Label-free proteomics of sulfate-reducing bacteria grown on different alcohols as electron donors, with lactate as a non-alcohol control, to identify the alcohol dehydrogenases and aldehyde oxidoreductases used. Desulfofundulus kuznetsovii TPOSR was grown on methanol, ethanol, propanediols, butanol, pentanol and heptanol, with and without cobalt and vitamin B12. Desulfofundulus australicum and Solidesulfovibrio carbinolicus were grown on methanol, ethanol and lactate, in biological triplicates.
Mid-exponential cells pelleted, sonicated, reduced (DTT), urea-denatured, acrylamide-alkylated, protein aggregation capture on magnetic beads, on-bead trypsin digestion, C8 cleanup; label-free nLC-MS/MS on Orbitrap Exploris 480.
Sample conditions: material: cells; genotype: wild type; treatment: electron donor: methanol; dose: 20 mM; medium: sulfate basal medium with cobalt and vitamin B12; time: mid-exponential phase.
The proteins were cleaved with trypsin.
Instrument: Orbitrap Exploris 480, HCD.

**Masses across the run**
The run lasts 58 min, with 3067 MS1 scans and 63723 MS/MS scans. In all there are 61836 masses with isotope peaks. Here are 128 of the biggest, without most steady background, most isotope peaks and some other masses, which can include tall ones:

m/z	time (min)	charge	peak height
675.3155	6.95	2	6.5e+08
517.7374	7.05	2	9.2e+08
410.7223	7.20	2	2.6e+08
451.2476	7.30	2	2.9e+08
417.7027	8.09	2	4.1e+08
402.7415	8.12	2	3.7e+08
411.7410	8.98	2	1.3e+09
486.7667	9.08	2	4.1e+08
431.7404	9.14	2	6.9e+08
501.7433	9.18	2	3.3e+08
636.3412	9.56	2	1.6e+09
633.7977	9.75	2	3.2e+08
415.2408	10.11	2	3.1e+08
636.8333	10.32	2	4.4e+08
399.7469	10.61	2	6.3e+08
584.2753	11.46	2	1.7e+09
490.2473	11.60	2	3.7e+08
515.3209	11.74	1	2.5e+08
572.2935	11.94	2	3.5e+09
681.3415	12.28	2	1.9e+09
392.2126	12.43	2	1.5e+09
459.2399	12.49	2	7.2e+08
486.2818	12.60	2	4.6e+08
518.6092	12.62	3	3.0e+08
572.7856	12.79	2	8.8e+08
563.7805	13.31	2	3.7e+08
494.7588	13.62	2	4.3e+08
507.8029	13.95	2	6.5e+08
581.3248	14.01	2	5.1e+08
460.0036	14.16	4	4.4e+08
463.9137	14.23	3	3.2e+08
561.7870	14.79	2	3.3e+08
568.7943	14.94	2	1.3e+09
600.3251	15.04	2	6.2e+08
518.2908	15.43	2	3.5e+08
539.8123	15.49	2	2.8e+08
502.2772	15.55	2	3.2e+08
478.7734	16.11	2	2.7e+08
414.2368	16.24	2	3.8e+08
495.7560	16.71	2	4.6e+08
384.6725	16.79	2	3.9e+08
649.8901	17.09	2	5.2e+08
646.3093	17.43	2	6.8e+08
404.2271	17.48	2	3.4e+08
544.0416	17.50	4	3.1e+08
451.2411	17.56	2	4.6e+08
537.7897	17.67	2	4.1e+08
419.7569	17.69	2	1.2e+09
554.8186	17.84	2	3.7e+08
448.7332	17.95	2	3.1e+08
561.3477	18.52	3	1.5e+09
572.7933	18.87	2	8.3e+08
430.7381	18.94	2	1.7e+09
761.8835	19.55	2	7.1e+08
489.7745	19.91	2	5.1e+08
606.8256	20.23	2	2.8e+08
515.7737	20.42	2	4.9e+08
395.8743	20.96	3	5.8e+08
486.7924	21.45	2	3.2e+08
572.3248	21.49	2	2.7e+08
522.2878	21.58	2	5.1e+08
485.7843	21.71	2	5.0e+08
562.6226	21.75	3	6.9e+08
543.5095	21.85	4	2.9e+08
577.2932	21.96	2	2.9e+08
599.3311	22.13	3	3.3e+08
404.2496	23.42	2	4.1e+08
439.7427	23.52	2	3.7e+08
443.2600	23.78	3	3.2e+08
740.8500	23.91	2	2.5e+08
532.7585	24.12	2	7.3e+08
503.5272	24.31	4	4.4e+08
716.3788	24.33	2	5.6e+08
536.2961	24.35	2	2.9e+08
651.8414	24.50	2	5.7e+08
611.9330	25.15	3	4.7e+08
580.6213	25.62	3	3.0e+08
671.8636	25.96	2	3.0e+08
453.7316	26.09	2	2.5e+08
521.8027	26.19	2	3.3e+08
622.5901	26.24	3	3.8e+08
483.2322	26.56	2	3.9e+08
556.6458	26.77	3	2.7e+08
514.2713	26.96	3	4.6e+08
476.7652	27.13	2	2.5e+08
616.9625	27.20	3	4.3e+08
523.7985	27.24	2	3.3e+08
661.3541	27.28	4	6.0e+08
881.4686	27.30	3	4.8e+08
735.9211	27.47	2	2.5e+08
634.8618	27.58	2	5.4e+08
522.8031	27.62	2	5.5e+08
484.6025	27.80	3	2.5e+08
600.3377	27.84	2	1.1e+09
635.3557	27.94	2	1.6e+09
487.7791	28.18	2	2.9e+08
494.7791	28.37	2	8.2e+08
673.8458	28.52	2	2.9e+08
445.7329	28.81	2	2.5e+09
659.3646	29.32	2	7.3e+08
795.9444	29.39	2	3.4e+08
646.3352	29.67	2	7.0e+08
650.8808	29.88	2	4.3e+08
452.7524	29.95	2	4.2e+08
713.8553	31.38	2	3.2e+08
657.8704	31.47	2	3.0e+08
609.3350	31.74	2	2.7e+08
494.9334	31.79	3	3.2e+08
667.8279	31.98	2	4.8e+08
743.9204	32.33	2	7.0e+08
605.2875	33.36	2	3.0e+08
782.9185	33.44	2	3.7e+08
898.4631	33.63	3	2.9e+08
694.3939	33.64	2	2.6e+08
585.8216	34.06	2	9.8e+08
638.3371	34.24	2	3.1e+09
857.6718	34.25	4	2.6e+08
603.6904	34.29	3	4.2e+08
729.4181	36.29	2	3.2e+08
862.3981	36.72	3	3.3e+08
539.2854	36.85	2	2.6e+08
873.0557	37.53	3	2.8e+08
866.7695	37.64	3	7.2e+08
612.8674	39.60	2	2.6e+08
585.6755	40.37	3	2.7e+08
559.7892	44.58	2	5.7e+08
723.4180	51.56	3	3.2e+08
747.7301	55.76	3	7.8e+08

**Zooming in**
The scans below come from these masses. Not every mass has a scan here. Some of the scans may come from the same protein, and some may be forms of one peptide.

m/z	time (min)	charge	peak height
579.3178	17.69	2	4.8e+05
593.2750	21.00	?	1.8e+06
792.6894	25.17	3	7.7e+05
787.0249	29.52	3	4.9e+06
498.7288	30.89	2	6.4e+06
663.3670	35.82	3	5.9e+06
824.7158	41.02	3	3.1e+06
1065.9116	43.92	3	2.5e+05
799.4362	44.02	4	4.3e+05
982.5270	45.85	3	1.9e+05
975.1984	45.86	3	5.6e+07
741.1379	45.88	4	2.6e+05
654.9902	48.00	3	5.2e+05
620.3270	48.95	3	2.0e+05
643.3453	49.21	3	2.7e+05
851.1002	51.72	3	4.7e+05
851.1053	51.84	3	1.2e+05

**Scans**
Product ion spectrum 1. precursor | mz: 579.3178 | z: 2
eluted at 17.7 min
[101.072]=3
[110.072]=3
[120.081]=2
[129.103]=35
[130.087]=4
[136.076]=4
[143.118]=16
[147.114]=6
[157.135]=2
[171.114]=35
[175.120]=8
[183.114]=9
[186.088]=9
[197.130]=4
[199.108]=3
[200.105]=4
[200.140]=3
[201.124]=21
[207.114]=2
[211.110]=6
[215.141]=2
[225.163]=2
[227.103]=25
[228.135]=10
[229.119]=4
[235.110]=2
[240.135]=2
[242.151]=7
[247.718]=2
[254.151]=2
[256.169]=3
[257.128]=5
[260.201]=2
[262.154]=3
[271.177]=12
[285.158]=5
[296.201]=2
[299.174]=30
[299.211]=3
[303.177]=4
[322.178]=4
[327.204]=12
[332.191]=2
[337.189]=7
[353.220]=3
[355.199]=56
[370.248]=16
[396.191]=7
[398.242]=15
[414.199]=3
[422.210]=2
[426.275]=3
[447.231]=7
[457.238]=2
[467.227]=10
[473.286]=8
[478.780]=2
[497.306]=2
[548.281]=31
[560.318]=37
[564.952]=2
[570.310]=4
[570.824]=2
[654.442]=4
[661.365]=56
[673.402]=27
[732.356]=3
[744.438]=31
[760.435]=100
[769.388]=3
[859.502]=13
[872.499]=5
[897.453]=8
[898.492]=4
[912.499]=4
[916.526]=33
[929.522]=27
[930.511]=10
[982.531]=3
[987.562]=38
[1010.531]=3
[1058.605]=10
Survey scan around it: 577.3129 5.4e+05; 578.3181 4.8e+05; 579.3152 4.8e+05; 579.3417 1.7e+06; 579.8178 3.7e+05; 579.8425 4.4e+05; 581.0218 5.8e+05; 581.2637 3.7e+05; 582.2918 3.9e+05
Top hit: EVGQAISGIQR
Confidence: confident
Other contenders: none
From: Methyl-accepting chemotaxis protein (C3Y92_07590, A0A4P6HJ36, Solidesulfovibrio carbinolicus)
Peak annotations:
101.072  imm. Q
175.120  y1
201.124  a2
211.110  b2-H2O
229.119  b2
257.128  internal GQA
285.158  internal VGQ
303.177  y2
396.191  b4-H2O
414.199  b4
467.227  b5-H2O
473.286  y4
560.318  y5
570.310  p-H2O(2+)
673.402  y6
744.438  y7
872.499  y8
912.499  y9-NH3
929.522  y9
Another precursor seems to contribute: VAAGVVITNASR (2+), giving b2 171.114, b3 242.151, y2 262.154, b4 299.174, b5 398.242, y4 447.231, b6 497.306, y5 548.281, y6 661.365, y7 760.435, y8 859.502, y9 916.526, y10 987.562, y11 1058.605

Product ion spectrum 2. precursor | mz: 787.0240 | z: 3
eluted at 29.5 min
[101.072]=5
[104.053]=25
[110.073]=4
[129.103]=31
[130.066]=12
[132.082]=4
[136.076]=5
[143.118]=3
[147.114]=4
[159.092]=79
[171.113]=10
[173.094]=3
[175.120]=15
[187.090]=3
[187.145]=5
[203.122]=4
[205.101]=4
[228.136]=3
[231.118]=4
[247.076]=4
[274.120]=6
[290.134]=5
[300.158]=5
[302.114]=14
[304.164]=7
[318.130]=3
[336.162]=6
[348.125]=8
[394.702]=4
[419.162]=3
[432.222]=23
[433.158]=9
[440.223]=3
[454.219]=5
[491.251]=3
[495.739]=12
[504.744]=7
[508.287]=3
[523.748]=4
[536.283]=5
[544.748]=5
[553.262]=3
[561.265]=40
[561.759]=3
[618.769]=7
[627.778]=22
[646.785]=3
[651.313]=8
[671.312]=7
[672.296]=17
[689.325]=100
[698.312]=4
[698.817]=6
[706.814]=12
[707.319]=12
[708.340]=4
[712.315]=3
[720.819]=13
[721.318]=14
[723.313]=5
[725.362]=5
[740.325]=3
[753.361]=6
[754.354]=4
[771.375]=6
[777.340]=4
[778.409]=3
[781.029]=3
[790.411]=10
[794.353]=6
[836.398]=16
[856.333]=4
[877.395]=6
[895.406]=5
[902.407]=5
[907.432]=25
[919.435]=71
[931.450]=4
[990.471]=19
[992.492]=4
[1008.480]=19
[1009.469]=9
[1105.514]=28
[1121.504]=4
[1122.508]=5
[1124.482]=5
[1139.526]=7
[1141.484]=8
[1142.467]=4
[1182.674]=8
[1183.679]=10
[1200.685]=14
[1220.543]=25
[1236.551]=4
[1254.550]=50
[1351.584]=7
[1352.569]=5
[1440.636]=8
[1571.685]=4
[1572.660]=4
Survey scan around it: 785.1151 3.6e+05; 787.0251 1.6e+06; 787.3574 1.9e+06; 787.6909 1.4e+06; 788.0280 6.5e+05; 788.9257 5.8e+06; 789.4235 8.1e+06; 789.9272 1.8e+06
Top hit: IGEVHDGQATMDWMVQEQER
Confidence: confident
Other contenders: none
From: Elongation factor G (fusA, A0A4P6HNU5, Solidesulfovibrio carbinolicus)
Peak annotations:
101.072  imm. Q
104.053  imm. M
110.073  imm. H
143.118  a2
159.092  imm. W
171.113  b2
173.094  internal AT
175.120  y1
203.122  internal MV-CO
228.136  internal VQ
231.118  internal MV
247.076  internal MD
274.120  internal DW-CO
290.134  internal WM-CO
300.158  b3
302.114  internal DW
304.164  y2
318.130  internal WM
336.162  y5-H2O(2+)
348.125  internal TMD
394.702  y6(2+)
419.162  internal ATMD
432.222  y3
433.158  internal MDW
454.219  b9(2+)
495.739  b10-H2O(2+)
504.744  b10(2+)
536.283  b5
544.748  y8-NH3(2+)
553.262  y8(2+)
561.265  y4
618.769  b12-H2O(2+)
627.778  b12(2+)
651.313  b6
671.312  y5-H2O
672.296  y5-NH3
689.325  y5
708.340  b7
720.819  b13(2+)
721.318  b13(2+)+i
771.375  y6-NH3
777.340  b14-H2O(2+)
836.398  b8
902.407  y7-NH3
907.432  b9
919.435  y7
990.471  b10-H2O
1008.480  b10
1105.514  y8
1121.504  b11-H2O
1122.508  b11-H2O+i
1139.526  b11
1220.543  y9
1254.550  b12
1351.584  y10
1440.636  b13
1571.685  b14

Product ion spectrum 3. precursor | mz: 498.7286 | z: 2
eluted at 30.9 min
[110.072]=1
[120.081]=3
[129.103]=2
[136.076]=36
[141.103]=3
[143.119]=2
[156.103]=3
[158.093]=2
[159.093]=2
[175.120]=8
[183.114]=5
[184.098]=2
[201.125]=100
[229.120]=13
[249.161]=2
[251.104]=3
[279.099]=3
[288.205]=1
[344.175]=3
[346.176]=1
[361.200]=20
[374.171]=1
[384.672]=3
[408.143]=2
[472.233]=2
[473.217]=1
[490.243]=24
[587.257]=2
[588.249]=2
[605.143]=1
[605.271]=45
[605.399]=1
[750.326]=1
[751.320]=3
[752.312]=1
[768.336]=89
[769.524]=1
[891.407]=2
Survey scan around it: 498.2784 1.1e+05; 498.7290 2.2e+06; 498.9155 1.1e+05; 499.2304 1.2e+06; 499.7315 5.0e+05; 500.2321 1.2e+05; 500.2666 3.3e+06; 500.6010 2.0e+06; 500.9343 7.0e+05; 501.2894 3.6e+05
Top hit: DLYDEWR
Confidence: confident
Other contenders: none
From: Elongation factor G (fusA, A0A4P6HNU5, Solidesulfovibrio carbinolicus)
Peak annotations:
136.076  imm. Y
158.093  y1-NH3
159.093  imm. W
175.120  y1
201.125  a2
229.120  b2
251.104  internal YD-CO
279.099  internal YD
344.175  y2-NH3
361.200  y2
374.171  b3-H2O
384.672  y5(2+)
408.143  internal YDE
472.233  y3-H2O
473.217  y3-NH3
490.243  y3
587.257  y4-H2O
588.249  y4-NH3
605.271  y4
750.326  y5-H2O
768.336  y5

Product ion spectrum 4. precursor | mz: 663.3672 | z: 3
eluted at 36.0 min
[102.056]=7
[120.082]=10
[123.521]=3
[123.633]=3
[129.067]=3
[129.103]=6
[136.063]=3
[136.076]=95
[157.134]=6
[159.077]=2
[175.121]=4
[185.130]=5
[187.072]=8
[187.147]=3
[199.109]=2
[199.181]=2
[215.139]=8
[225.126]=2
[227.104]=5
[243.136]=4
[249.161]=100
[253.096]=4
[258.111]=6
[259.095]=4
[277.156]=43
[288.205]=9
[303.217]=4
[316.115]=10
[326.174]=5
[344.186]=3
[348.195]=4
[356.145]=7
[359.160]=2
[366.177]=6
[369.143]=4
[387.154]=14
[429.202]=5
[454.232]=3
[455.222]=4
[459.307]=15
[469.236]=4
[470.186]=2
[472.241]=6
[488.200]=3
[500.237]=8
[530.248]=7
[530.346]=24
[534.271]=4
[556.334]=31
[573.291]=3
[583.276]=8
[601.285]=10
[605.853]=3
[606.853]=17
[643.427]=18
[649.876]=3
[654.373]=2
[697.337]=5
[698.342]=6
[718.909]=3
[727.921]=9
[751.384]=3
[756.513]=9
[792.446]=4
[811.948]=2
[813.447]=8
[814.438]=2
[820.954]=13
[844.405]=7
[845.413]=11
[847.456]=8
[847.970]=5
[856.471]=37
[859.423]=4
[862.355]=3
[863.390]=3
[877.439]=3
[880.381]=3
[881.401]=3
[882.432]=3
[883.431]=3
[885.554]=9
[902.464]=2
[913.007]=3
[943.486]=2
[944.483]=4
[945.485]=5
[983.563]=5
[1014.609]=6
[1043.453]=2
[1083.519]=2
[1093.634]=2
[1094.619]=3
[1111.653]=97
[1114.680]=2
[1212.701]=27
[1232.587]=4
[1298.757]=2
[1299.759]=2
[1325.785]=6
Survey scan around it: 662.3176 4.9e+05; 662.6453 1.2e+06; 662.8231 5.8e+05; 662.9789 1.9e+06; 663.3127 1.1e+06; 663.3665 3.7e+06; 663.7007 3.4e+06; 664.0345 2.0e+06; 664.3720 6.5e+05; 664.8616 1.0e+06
Top hit: YLAGEELTPEELIAGVRK
Confidence: confident
Other contenders: none
From: Elongation factor G (fusA, A0A4P6HNU5, Solidesulfovibrio carbinolicus)
Peak annotations:
102.056  imm. E
129.067  internal AG
129.103  y1-H2O
136.076  imm. Y
157.134  internal LA-CO
159.077  internal GE-CO
185.130  internal LA
187.072  internal GE
187.147  internal LT-CO
199.109  internal TP
215.139  internal LT
225.126  internal EL-H2O
227.104  internal PE
243.136  internal EL
249.161  a2
258.111  internal AGE
259.095  internal EE
277.156  b2
303.217  y2
316.115  internal GEE
326.174  internal ELT-H2O
344.186  internal ELT
348.195  b3
356.145  internal PEE
387.154  internal AGEE
429.202  internal GEEL
459.307  y4
469.236  internal PEEL
530.346  y5
556.334  y10(2+)
606.853  y11(2+)
643.427  y6
718.909  y13-H2O(2+)
727.921  y13(2+)
756.513  y7
792.446  y14(2+)
811.948  y15-H2O(2+)
820.954  y15(2+)
847.456  y16-H2O(2+)
847.970  y16-NH3(2+)
856.471  y16(2+)
859.423  b8-H2O
877.439  b8
885.554  y8
913.007  y17(2+)
1014.609  y9
1093.634  y10-H2O
1094.619  y10-NH3
1111.653  y10
1212.701  y11
1232.587  b11
1325.785  y12
Another precursor seems to contribute: DHIPDSQSYVFYMDIR (3+), giving y1 175.121, b2 253.096, y2 288.205, b3 366.177, y4 534.271, y5 697.337, y6 844.405, b8 880.381, b9 1043.453

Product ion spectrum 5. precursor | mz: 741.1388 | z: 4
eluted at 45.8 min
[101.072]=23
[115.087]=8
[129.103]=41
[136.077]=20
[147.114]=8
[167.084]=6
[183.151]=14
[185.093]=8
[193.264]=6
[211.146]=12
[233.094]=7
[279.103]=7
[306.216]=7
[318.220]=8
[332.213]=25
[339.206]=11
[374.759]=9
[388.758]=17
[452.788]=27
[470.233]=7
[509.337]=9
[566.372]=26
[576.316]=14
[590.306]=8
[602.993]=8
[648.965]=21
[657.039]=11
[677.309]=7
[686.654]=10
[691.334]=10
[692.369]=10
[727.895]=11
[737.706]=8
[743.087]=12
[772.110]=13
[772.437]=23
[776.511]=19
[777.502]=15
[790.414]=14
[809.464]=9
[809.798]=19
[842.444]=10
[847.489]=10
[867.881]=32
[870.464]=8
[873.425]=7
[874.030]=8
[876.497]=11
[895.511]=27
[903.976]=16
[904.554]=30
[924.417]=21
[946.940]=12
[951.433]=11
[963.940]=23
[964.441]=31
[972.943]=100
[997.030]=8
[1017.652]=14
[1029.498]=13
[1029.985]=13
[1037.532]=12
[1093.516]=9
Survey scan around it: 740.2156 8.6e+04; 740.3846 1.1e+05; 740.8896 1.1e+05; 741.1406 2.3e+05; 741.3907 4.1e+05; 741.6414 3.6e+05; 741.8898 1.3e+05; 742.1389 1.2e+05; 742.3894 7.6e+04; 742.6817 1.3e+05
Top hit: LGAKPVPLQLPIGSEDNFTGVVDMIQGK with a potassium ion in place of a proton (+37.956 Da) (unlocalised)
Confidence: possible
Other contenders: none
From: Elongation factor G (fusA, A0A4P6HNU5, Solidesulfovibrio carbinolicus), if the peptide is right
Peak annotations:
101.072  imm. Q
129.103  y1-H2O
147.114  y1
183.151  internal PL-CO
211.146  internal PL
332.213  b7(2+)
339.206  internal PLQ
388.758  b8(2+)
452.788  b9(2+)
509.337  b10(2+)
566.372  b6
576.316  y5
691.334  y6
776.511  b8
790.414  y7
867.881  y16(2+)
904.554  b9
924.417  y17(2+)
963.940  y18-H2O(2+)
964.441  y18-NH3(2+)
972.943  y18(2+)
1017.652  b10
1029.498  y19(2+)
1093.516  y20(2+)

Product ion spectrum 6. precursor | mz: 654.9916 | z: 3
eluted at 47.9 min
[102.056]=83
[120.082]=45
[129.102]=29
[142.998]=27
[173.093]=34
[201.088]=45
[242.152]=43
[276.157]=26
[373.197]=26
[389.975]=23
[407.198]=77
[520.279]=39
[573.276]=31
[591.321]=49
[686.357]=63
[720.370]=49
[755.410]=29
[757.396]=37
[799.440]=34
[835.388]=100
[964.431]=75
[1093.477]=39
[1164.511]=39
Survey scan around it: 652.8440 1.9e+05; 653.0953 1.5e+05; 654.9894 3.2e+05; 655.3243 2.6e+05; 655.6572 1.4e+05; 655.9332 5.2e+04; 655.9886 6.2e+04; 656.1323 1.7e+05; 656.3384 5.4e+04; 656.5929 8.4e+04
Top hit: LQMLEAIAEEDEALMEK
Confidence: confident
Other contenders: none
From: Elongation factor G (fusA, A0A4P6HNU5, Solidesulfovibrio carbinolicus)
Peak annotations:
102.056  imm. E
129.102  y1-H2O
173.093  internal EA-CO
201.088  internal EA
242.152  b2
276.157  y2
373.197  b3
407.198  y3
520.279  y4
591.321  y5
686.357  b6
720.370  y6
799.440  b7
835.388  y7
964.431  y8
1093.477  y9
1164.511  y10

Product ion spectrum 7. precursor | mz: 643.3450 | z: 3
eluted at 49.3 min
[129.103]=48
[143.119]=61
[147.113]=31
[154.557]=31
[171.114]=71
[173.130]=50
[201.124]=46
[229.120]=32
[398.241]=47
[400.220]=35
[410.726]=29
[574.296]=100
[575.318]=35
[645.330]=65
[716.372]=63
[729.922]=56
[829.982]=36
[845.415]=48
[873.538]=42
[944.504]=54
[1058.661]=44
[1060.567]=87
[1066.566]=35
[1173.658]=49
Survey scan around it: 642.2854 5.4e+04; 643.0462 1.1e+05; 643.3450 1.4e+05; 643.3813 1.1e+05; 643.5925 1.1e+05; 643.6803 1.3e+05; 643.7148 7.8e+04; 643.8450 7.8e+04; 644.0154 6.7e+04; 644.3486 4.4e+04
Top hit: SGAALGEIVSVVEAAGDQVR
Confidence: probable
Other contenders: none
From: Methyl-accepting chemotaxis protein (C3Y92_07590, A0A4P6HJ36, Solidesulfovibrio carbinolicus)
Peak annotations:
400.220  b5
574.296  y5
645.330  y6
716.372  y7
845.415  y8

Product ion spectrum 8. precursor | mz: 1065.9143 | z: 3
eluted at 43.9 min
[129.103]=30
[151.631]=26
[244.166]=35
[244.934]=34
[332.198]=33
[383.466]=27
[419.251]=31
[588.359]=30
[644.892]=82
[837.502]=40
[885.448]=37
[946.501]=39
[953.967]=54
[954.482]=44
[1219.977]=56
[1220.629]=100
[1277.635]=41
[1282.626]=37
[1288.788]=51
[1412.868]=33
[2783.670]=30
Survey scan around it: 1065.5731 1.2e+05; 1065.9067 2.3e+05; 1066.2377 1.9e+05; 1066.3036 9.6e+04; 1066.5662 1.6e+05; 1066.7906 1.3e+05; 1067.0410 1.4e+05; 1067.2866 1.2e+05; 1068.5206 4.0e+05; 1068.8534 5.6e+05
Top hit: DRLGAKPVPLQLPIGSEDNFTGVVDMIQGK isolated at M+1
Confidence: possible
Other contenders: none
From: Elongation factor G (fusA, A0A4P6HNU5, Solidesulfovibrio carbinolicus), if the peptide is right
Peak annotations:
129.103  y1-H2O
332.198  y3
419.251  b8(2+)
588.359  b11(2+)
644.892  b12(2+)
837.502  b8
946.501  y9
953.967  y18(2+)
1220.629  y23-NH3(2+)
1288.788  b12

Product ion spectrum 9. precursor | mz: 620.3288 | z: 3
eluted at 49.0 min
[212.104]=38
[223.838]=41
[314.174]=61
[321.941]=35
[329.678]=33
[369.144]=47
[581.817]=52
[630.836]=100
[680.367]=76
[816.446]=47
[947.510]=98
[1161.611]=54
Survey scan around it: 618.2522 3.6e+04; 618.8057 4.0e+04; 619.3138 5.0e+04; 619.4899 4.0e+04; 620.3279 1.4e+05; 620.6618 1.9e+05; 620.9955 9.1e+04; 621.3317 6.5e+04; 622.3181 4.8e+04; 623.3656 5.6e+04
Top hit: EGAELVVDVMEAVDKVR
Confidence: probable
Other contenders: none
From: Methyl-accepting chemotaxis protein (C3Y92_07590, A0A4P6HJ36, Solidesulfovibrio carbinolicus)
Peak annotations:
314.174  internal AEL
369.144  b4-H2O
630.836  y11(2+)
680.367  y12(2+)
816.446  y7
947.510  y8
1161.611  y10

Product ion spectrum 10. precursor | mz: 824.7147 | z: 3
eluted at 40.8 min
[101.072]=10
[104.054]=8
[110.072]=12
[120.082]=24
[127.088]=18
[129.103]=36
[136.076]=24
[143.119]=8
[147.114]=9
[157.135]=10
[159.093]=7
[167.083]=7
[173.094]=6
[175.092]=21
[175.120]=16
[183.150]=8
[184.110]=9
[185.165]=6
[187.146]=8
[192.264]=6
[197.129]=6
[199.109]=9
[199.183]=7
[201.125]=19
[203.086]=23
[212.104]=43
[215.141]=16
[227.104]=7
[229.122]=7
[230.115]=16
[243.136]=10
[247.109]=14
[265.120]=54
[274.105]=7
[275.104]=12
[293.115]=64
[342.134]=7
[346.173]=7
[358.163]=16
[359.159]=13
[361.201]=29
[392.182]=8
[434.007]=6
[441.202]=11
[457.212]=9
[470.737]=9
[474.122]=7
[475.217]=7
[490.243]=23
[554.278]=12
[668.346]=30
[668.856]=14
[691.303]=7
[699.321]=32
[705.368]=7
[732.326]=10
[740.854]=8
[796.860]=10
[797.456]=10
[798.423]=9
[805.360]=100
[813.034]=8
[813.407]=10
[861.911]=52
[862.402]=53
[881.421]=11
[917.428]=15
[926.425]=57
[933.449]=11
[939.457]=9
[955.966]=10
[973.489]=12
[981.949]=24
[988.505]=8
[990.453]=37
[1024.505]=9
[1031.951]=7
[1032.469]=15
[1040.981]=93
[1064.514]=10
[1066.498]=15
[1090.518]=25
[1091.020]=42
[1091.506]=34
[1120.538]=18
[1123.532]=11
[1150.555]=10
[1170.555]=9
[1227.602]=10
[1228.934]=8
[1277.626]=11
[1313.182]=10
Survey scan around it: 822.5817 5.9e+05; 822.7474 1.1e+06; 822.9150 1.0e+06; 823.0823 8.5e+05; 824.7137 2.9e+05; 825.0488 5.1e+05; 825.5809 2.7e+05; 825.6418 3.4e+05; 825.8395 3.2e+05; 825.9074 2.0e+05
Relative to scan 3, the neutral mass is about 1475.68 Da heavier. Recurring here: scan 3's y1, y2 and y3.
Top hit: EYVTQEIPDNMRDLYDEWR
Confidence: confident
Other contenders: none
From: Elongation factor G (fusA, A0A4P6HNU5, Solidesulfovibrio carbinolicus)
Peak annotations:
101.072  imm. Q
104.054  imm. M
136.076  imm. Y
159.093  imm. W
175.120  y1
201.125  internal VT
212.104  internal TQ-H2O
215.141  internal EI-CO
230.115  internal TQ
243.136  internal EI
265.120  a2
275.104  b2-H2O
293.115  b2
359.159  internal TQE
361.201  y2
392.182  b3
475.217  b4-H2O
490.243  y3
699.321  y10(2+)
732.326  b6-H2O
805.360  y12(2+)
861.911  y13(2+)
881.421  y6
917.428  y14-H2O(2+)
926.425  y14(2+)
981.949  y15-NH3(2+)
990.453  y15(2+)
1032.469  y16-NH3(2+)
1040.981  y16(2+)
1090.518  y17(2+)
1091.020  y17(2+)+i

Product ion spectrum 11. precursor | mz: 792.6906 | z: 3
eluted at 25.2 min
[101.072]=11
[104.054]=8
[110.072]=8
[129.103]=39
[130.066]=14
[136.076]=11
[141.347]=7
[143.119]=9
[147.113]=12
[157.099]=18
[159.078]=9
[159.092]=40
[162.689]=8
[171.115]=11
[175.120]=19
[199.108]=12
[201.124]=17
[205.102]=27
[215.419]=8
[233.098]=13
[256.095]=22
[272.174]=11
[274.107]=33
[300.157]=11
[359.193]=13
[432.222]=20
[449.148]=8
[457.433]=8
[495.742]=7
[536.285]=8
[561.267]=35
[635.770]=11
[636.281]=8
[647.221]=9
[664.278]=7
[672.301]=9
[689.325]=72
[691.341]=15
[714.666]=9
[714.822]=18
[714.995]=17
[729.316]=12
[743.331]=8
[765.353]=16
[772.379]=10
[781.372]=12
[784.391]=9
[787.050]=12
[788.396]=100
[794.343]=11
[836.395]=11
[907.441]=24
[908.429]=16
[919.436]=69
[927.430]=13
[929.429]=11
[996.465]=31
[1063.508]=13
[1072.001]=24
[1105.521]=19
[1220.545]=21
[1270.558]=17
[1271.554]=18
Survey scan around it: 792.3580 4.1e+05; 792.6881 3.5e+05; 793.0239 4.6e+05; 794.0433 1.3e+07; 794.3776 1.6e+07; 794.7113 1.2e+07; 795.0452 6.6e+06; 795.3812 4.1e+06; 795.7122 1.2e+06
Top hit: IGEVHDGQATM[Oxidation]DWMVQEQER isolated at M+1
Confidence: confident
Other contenders: none
From: Elongation factor G (fusA, A0A4P6HNU5, Solidesulfovibrio carbinolicus)
Peak annotations:
101.072  imm. Q
104.054  imm. M
110.072  imm. H
143.119  a2
159.092  imm. W
171.115  b2
175.120  y1
300.157  b3
432.222  y3
449.148  internal M[Oxidation]DW
495.742  b10-H2O(2+)
536.285  b5
561.267  y4
635.770  b12(2+)
672.301  y5-NH3
689.325  y5
788.396  y6
794.343  b14(2+)
836.395  b8
907.441  b9
919.436  y7
1105.521  y8
1220.545  y9
1270.558  b12
1271.554  b12+i

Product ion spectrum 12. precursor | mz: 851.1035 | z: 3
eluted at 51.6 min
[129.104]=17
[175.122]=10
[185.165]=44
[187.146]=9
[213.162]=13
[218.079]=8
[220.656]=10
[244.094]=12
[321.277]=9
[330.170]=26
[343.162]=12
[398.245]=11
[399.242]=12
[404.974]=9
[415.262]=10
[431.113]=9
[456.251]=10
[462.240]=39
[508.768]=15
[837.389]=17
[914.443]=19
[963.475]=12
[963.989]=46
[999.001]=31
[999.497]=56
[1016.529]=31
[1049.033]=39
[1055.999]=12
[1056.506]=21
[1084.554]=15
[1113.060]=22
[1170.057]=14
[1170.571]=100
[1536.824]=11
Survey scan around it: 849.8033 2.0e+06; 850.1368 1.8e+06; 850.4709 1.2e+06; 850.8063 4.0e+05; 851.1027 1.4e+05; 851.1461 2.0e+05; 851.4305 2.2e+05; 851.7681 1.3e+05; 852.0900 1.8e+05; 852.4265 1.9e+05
Top hit: VLDGAVAVFDAVAGVEPQTETVWR with a sodium ion in place of a proton (+21.982 Da) (unlocalised)
Confidence: possible
Other contenders: none
From: Elongation factor G (fusA, A0A4P6HNU5, Solidesulfovibrio carbinolicus), if the peptide is right
Peak annotations:
175.122  y1
185.165  a2
213.162  b2
244.094  internal DGA
330.170  internal ETV
456.251  b5
508.768  y8(2+)
963.475  y17(2+)
999.001  y18(2+)
999.497  y8-NH3
1016.529  y8

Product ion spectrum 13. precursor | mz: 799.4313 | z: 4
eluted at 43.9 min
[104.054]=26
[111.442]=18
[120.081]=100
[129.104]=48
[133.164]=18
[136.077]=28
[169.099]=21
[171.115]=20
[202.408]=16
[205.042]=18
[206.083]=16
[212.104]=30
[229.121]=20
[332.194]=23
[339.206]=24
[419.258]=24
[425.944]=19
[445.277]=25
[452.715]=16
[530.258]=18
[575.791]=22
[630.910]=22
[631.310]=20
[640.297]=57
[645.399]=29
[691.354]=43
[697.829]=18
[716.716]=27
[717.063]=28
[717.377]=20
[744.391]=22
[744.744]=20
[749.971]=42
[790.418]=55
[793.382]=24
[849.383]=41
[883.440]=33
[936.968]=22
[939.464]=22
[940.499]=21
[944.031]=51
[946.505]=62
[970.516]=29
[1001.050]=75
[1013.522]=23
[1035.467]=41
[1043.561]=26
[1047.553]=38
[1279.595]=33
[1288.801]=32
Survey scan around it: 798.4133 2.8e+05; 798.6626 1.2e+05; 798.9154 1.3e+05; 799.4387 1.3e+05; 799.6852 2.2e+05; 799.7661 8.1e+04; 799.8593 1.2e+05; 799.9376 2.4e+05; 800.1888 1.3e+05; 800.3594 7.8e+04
Top hit: DRLGAKPVPLQLPIGSEDNFTGVVDMIQGK
Confidence: probable
Other contenders: none
From: Elongation factor G (fusA, A0A4P6HNU5, Solidesulfovibrio carbinolicus)
Peak annotations:
104.054  imm. M
120.081  imm. F
129.104  y1-H2O
332.194  y3
339.206  internal PLQ
419.258  b8(2+)
445.277  y4
691.354  y6
716.716  b20(3+)
749.971  b14(2+)
790.418  y7
944.031  b18(2+)
946.505  y9
1001.050  b19(2+)
1047.553  y10
1288.801  b12

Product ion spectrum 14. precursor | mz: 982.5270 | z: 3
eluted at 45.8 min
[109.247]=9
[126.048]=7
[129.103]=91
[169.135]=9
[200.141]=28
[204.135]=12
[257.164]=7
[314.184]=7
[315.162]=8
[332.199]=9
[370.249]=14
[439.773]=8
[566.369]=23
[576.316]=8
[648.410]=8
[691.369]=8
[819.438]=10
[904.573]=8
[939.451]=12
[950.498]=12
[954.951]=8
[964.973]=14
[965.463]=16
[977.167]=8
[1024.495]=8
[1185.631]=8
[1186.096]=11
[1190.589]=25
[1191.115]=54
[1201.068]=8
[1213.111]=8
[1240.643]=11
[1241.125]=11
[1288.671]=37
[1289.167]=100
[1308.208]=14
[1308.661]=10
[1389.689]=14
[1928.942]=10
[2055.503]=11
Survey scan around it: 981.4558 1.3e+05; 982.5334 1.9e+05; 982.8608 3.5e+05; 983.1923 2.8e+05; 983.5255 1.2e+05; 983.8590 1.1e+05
Top hit: LGAKPVPLQLPIGSEDNFTGVVDMIQGK with a sodium ion in place of a proton (+21.982 Da); the site is not settled
Confidence: possible
Other contenders: none
From: Elongation factor G (fusA, A0A4P6HNU5, Solidesulfovibrio carbinolicus), if the peptide is right
Peak annotations:
129.103  y1-H2O
204.135  y2
257.164  internal GAK
314.184  y3-H2O
315.162  y3-NH3
332.199  y3
370.249  b4
566.369  b6
576.316  y5
648.410  internal PVPLQL
819.438  b16(2+)
904.573  b9
964.973  y18(2+)
1185.631  b23(2+)
1190.589  y22(2+)
1288.671  y24(2+)
1289.167  y24(2+)+i
1308.661  y12
1928.942  y18

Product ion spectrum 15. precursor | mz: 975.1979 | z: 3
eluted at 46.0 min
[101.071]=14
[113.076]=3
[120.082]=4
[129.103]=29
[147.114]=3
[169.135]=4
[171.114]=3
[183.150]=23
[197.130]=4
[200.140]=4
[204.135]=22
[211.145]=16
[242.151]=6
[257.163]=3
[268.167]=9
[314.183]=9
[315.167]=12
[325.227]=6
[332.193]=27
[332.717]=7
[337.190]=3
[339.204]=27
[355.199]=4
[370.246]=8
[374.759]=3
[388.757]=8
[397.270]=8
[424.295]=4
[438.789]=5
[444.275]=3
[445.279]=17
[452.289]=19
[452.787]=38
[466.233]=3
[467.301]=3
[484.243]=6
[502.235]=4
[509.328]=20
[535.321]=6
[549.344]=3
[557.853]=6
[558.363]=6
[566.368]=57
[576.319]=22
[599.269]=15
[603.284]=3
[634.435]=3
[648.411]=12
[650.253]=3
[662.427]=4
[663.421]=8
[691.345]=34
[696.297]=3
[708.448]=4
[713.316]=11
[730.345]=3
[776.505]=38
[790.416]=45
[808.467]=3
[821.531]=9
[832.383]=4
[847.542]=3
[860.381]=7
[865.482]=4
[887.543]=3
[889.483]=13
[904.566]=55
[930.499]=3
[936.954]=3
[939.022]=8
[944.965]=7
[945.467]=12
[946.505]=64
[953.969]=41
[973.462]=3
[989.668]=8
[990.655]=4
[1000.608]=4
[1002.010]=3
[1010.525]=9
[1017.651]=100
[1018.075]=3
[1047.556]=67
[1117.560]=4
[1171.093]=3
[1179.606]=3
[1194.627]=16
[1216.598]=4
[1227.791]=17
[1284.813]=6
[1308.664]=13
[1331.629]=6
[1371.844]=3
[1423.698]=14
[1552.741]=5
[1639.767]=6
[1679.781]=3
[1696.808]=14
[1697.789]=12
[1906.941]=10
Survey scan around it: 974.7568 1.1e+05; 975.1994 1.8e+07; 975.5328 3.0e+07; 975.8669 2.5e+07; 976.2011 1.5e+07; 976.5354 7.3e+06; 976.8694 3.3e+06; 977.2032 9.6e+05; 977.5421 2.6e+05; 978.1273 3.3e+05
Compared with scan 13, the neutral mass is about 271.12 Da lighter. The peaks in common include scan 13's y3, y4, y6, y7, y9 and y10. Shifted by that mass, divided by the ion's charge: scan 13's b18(2+) to 808.467 (b16(2+) here), b19(2+) to 865.482 (b17(2+) here).
Top hit: LGAKPVPLQLPIGSEDNFTGVVDMIQGK
Confidence: confident
Other contenders: none
From: Elongation factor G (fusA, A0A4P6HNU5, Solidesulfovibrio carbinolicus)
Peak annotations:
101.071  imm. Q
120.082  imm. F
129.103  y1-H2O
147.114  y1
169.135  internal PV-CO
171.114  b2
183.150  internal PL-CO
197.130  internal PV
200.140  internal AK
204.135  y2
211.145  internal PL
242.151  b3
257.163  internal GAK
268.167  internal PIG
314.183  y3-H2O
315.167  y3-NH3
325.227  internal KPV
332.193  y3
339.204  internal PLQ
355.199  internal PIGS
370.246  b4
388.757  b8(2+)
444.275  b9-NH3(2+)
445.279  y4
452.289  internal PLQL
452.787  b9(2+)
467.301  b5
484.243  internal PIGSE
509.328  b10(2+)
549.344  b6-NH3
557.853  b11(2+)
566.368  b6
576.319  y5
599.269  internal PIGSED
648.411  internal PVPLQL
662.427  internal PLQLPI
663.421  b7
691.345  y6
776.505  b8
790.416  y7
808.467  b16(2+)
865.482  b17(2+)
887.543  b9-NH3
889.483  y8
904.566  b9
930.499  b18-NH3(2+)
939.022  b18(2+)
944.965  y18-H2O(2+)
945.467  y18-H2O(2+)+i
946.505  y9
953.969  y18(2+)
1017.651  b10
1047.556  y10
1171.093  y22-NH3(2+)
1179.606  y22(2+)
1194.627  y11
1227.791  b12
1284.813  b13
1308.664  y12
1371.844  b14
1423.698  y13
1552.741  y14
1639.767  y15
1679.781  y16-NH3
1696.808  y16
1906.941  y18

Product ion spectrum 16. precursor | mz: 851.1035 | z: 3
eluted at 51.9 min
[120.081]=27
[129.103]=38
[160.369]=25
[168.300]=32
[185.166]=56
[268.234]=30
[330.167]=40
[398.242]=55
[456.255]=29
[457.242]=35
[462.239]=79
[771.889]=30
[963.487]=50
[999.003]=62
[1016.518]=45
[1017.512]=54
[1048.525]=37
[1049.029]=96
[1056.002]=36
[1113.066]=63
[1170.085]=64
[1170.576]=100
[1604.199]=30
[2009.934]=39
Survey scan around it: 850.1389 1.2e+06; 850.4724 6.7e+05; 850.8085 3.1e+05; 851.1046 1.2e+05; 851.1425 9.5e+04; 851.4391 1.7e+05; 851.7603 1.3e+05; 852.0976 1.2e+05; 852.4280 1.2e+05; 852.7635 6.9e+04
Top hit: VLDGAVAVFDAVAGVEPQTETVWR with a sodium ion in place of a proton (+21.982 Da); the site is not settled
Confidence: possible
Other contenders: none
From: Elongation factor G (fusA, A0A4P6HNU5, Solidesulfovibrio carbinolicus), if the peptide is right
Peak annotations:
120.081  imm. F
185.166  a2
330.167  internal ETV
456.255  b5
771.889  y14(2+)
963.487  y17(2+)
999.003  y18(2+)
1016.518  y8
1048.525  y19(2+)
1170.085  y22(2+)

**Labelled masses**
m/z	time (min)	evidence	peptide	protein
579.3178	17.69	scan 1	EVGQAISGIQR	Methyl-accepting chemotaxis protein (A0A4P6HJ36)
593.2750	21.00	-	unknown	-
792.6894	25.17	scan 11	IGEVHDGQATM[Oxidation]DWMVQEQER isolated at M+1	fusA
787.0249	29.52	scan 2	IGEVHDGQATMDWMVQEQER	fusA
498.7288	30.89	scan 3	DLYDEWR	fusA
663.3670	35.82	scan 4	YLAGEELTPEELIAGVRK	fusA
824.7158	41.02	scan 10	EYVTQEIPDNMRDLYDEWR	fusA
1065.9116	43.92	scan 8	DRLGAKPVPLQLPIGSEDNFTGVVDMIQGK isolated at M+1 (uncertain)	fusA, if the peptide is right
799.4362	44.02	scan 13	DRLGAKPVPLQLPIGSEDNFTGVVDMIQGK	fusA
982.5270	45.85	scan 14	LGAKPVPLQLPIGSEDNFTGVVDMIQGK plus a sodium ion in place of a proton (+21.982 Da), site not determined (only a guess)	fusA, if the peptide is right
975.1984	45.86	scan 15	LGAKPVPLQLPIGSEDNFTGVVDMIQGK	fusA
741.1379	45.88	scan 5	LGAKPVPLQLPIGSEDNFTGVVDMIQGK, carrying a potassium ion in place of a proton (+37.956 Da) at an undetermined site (only a guess)	fusA, if the peptide is right
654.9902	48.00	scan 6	LQMLEAIAEEDEALMEK	fusA
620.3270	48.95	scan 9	EGAELVVDVMEAVDKVR	Methyl-accepting chemotaxis protein (A0A4P6HJ36)
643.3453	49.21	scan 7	SGAALGEIVSVVEAAGDQVR	Methyl-accepting chemotaxis protein (A0A4P6HJ36)
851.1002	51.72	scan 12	VLDGAVAVFDAVAGVEPQTETVWR plus a sodium ion in place of a proton (+21.982 Da), site not determined (only a guess)	fusA, if the peptide is right
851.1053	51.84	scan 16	VLDGAVAVFDAVAGVEPQTETVWR, carrying a sodium ion in place of a proton (+21.982 Da) at an undetermined site (only a guess)	fusA, if the peptide is right

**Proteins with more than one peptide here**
- Scans 1, 7 and 9: 3 peptides of Methyl-accepting chemotaxis protein (C3Y92_07590, A0A4P6HJ36, Solidesulfovibrio carbinolicus). These scans cover residues 561-577, 652-662 and 688-707 of its 777 residues.
- Scans 2, 3, 4, 6, 10, 11, 13 and 15: 7 peptides of Elongation factor G (fusA, A0A4P6HNU5, Solidesulfovibrio carbinolicus). These scans cover residues 40-59, 153-182 and 194-247 of its 690 residues. Scans 5, 8, 12, 14 and 16 may belong here too.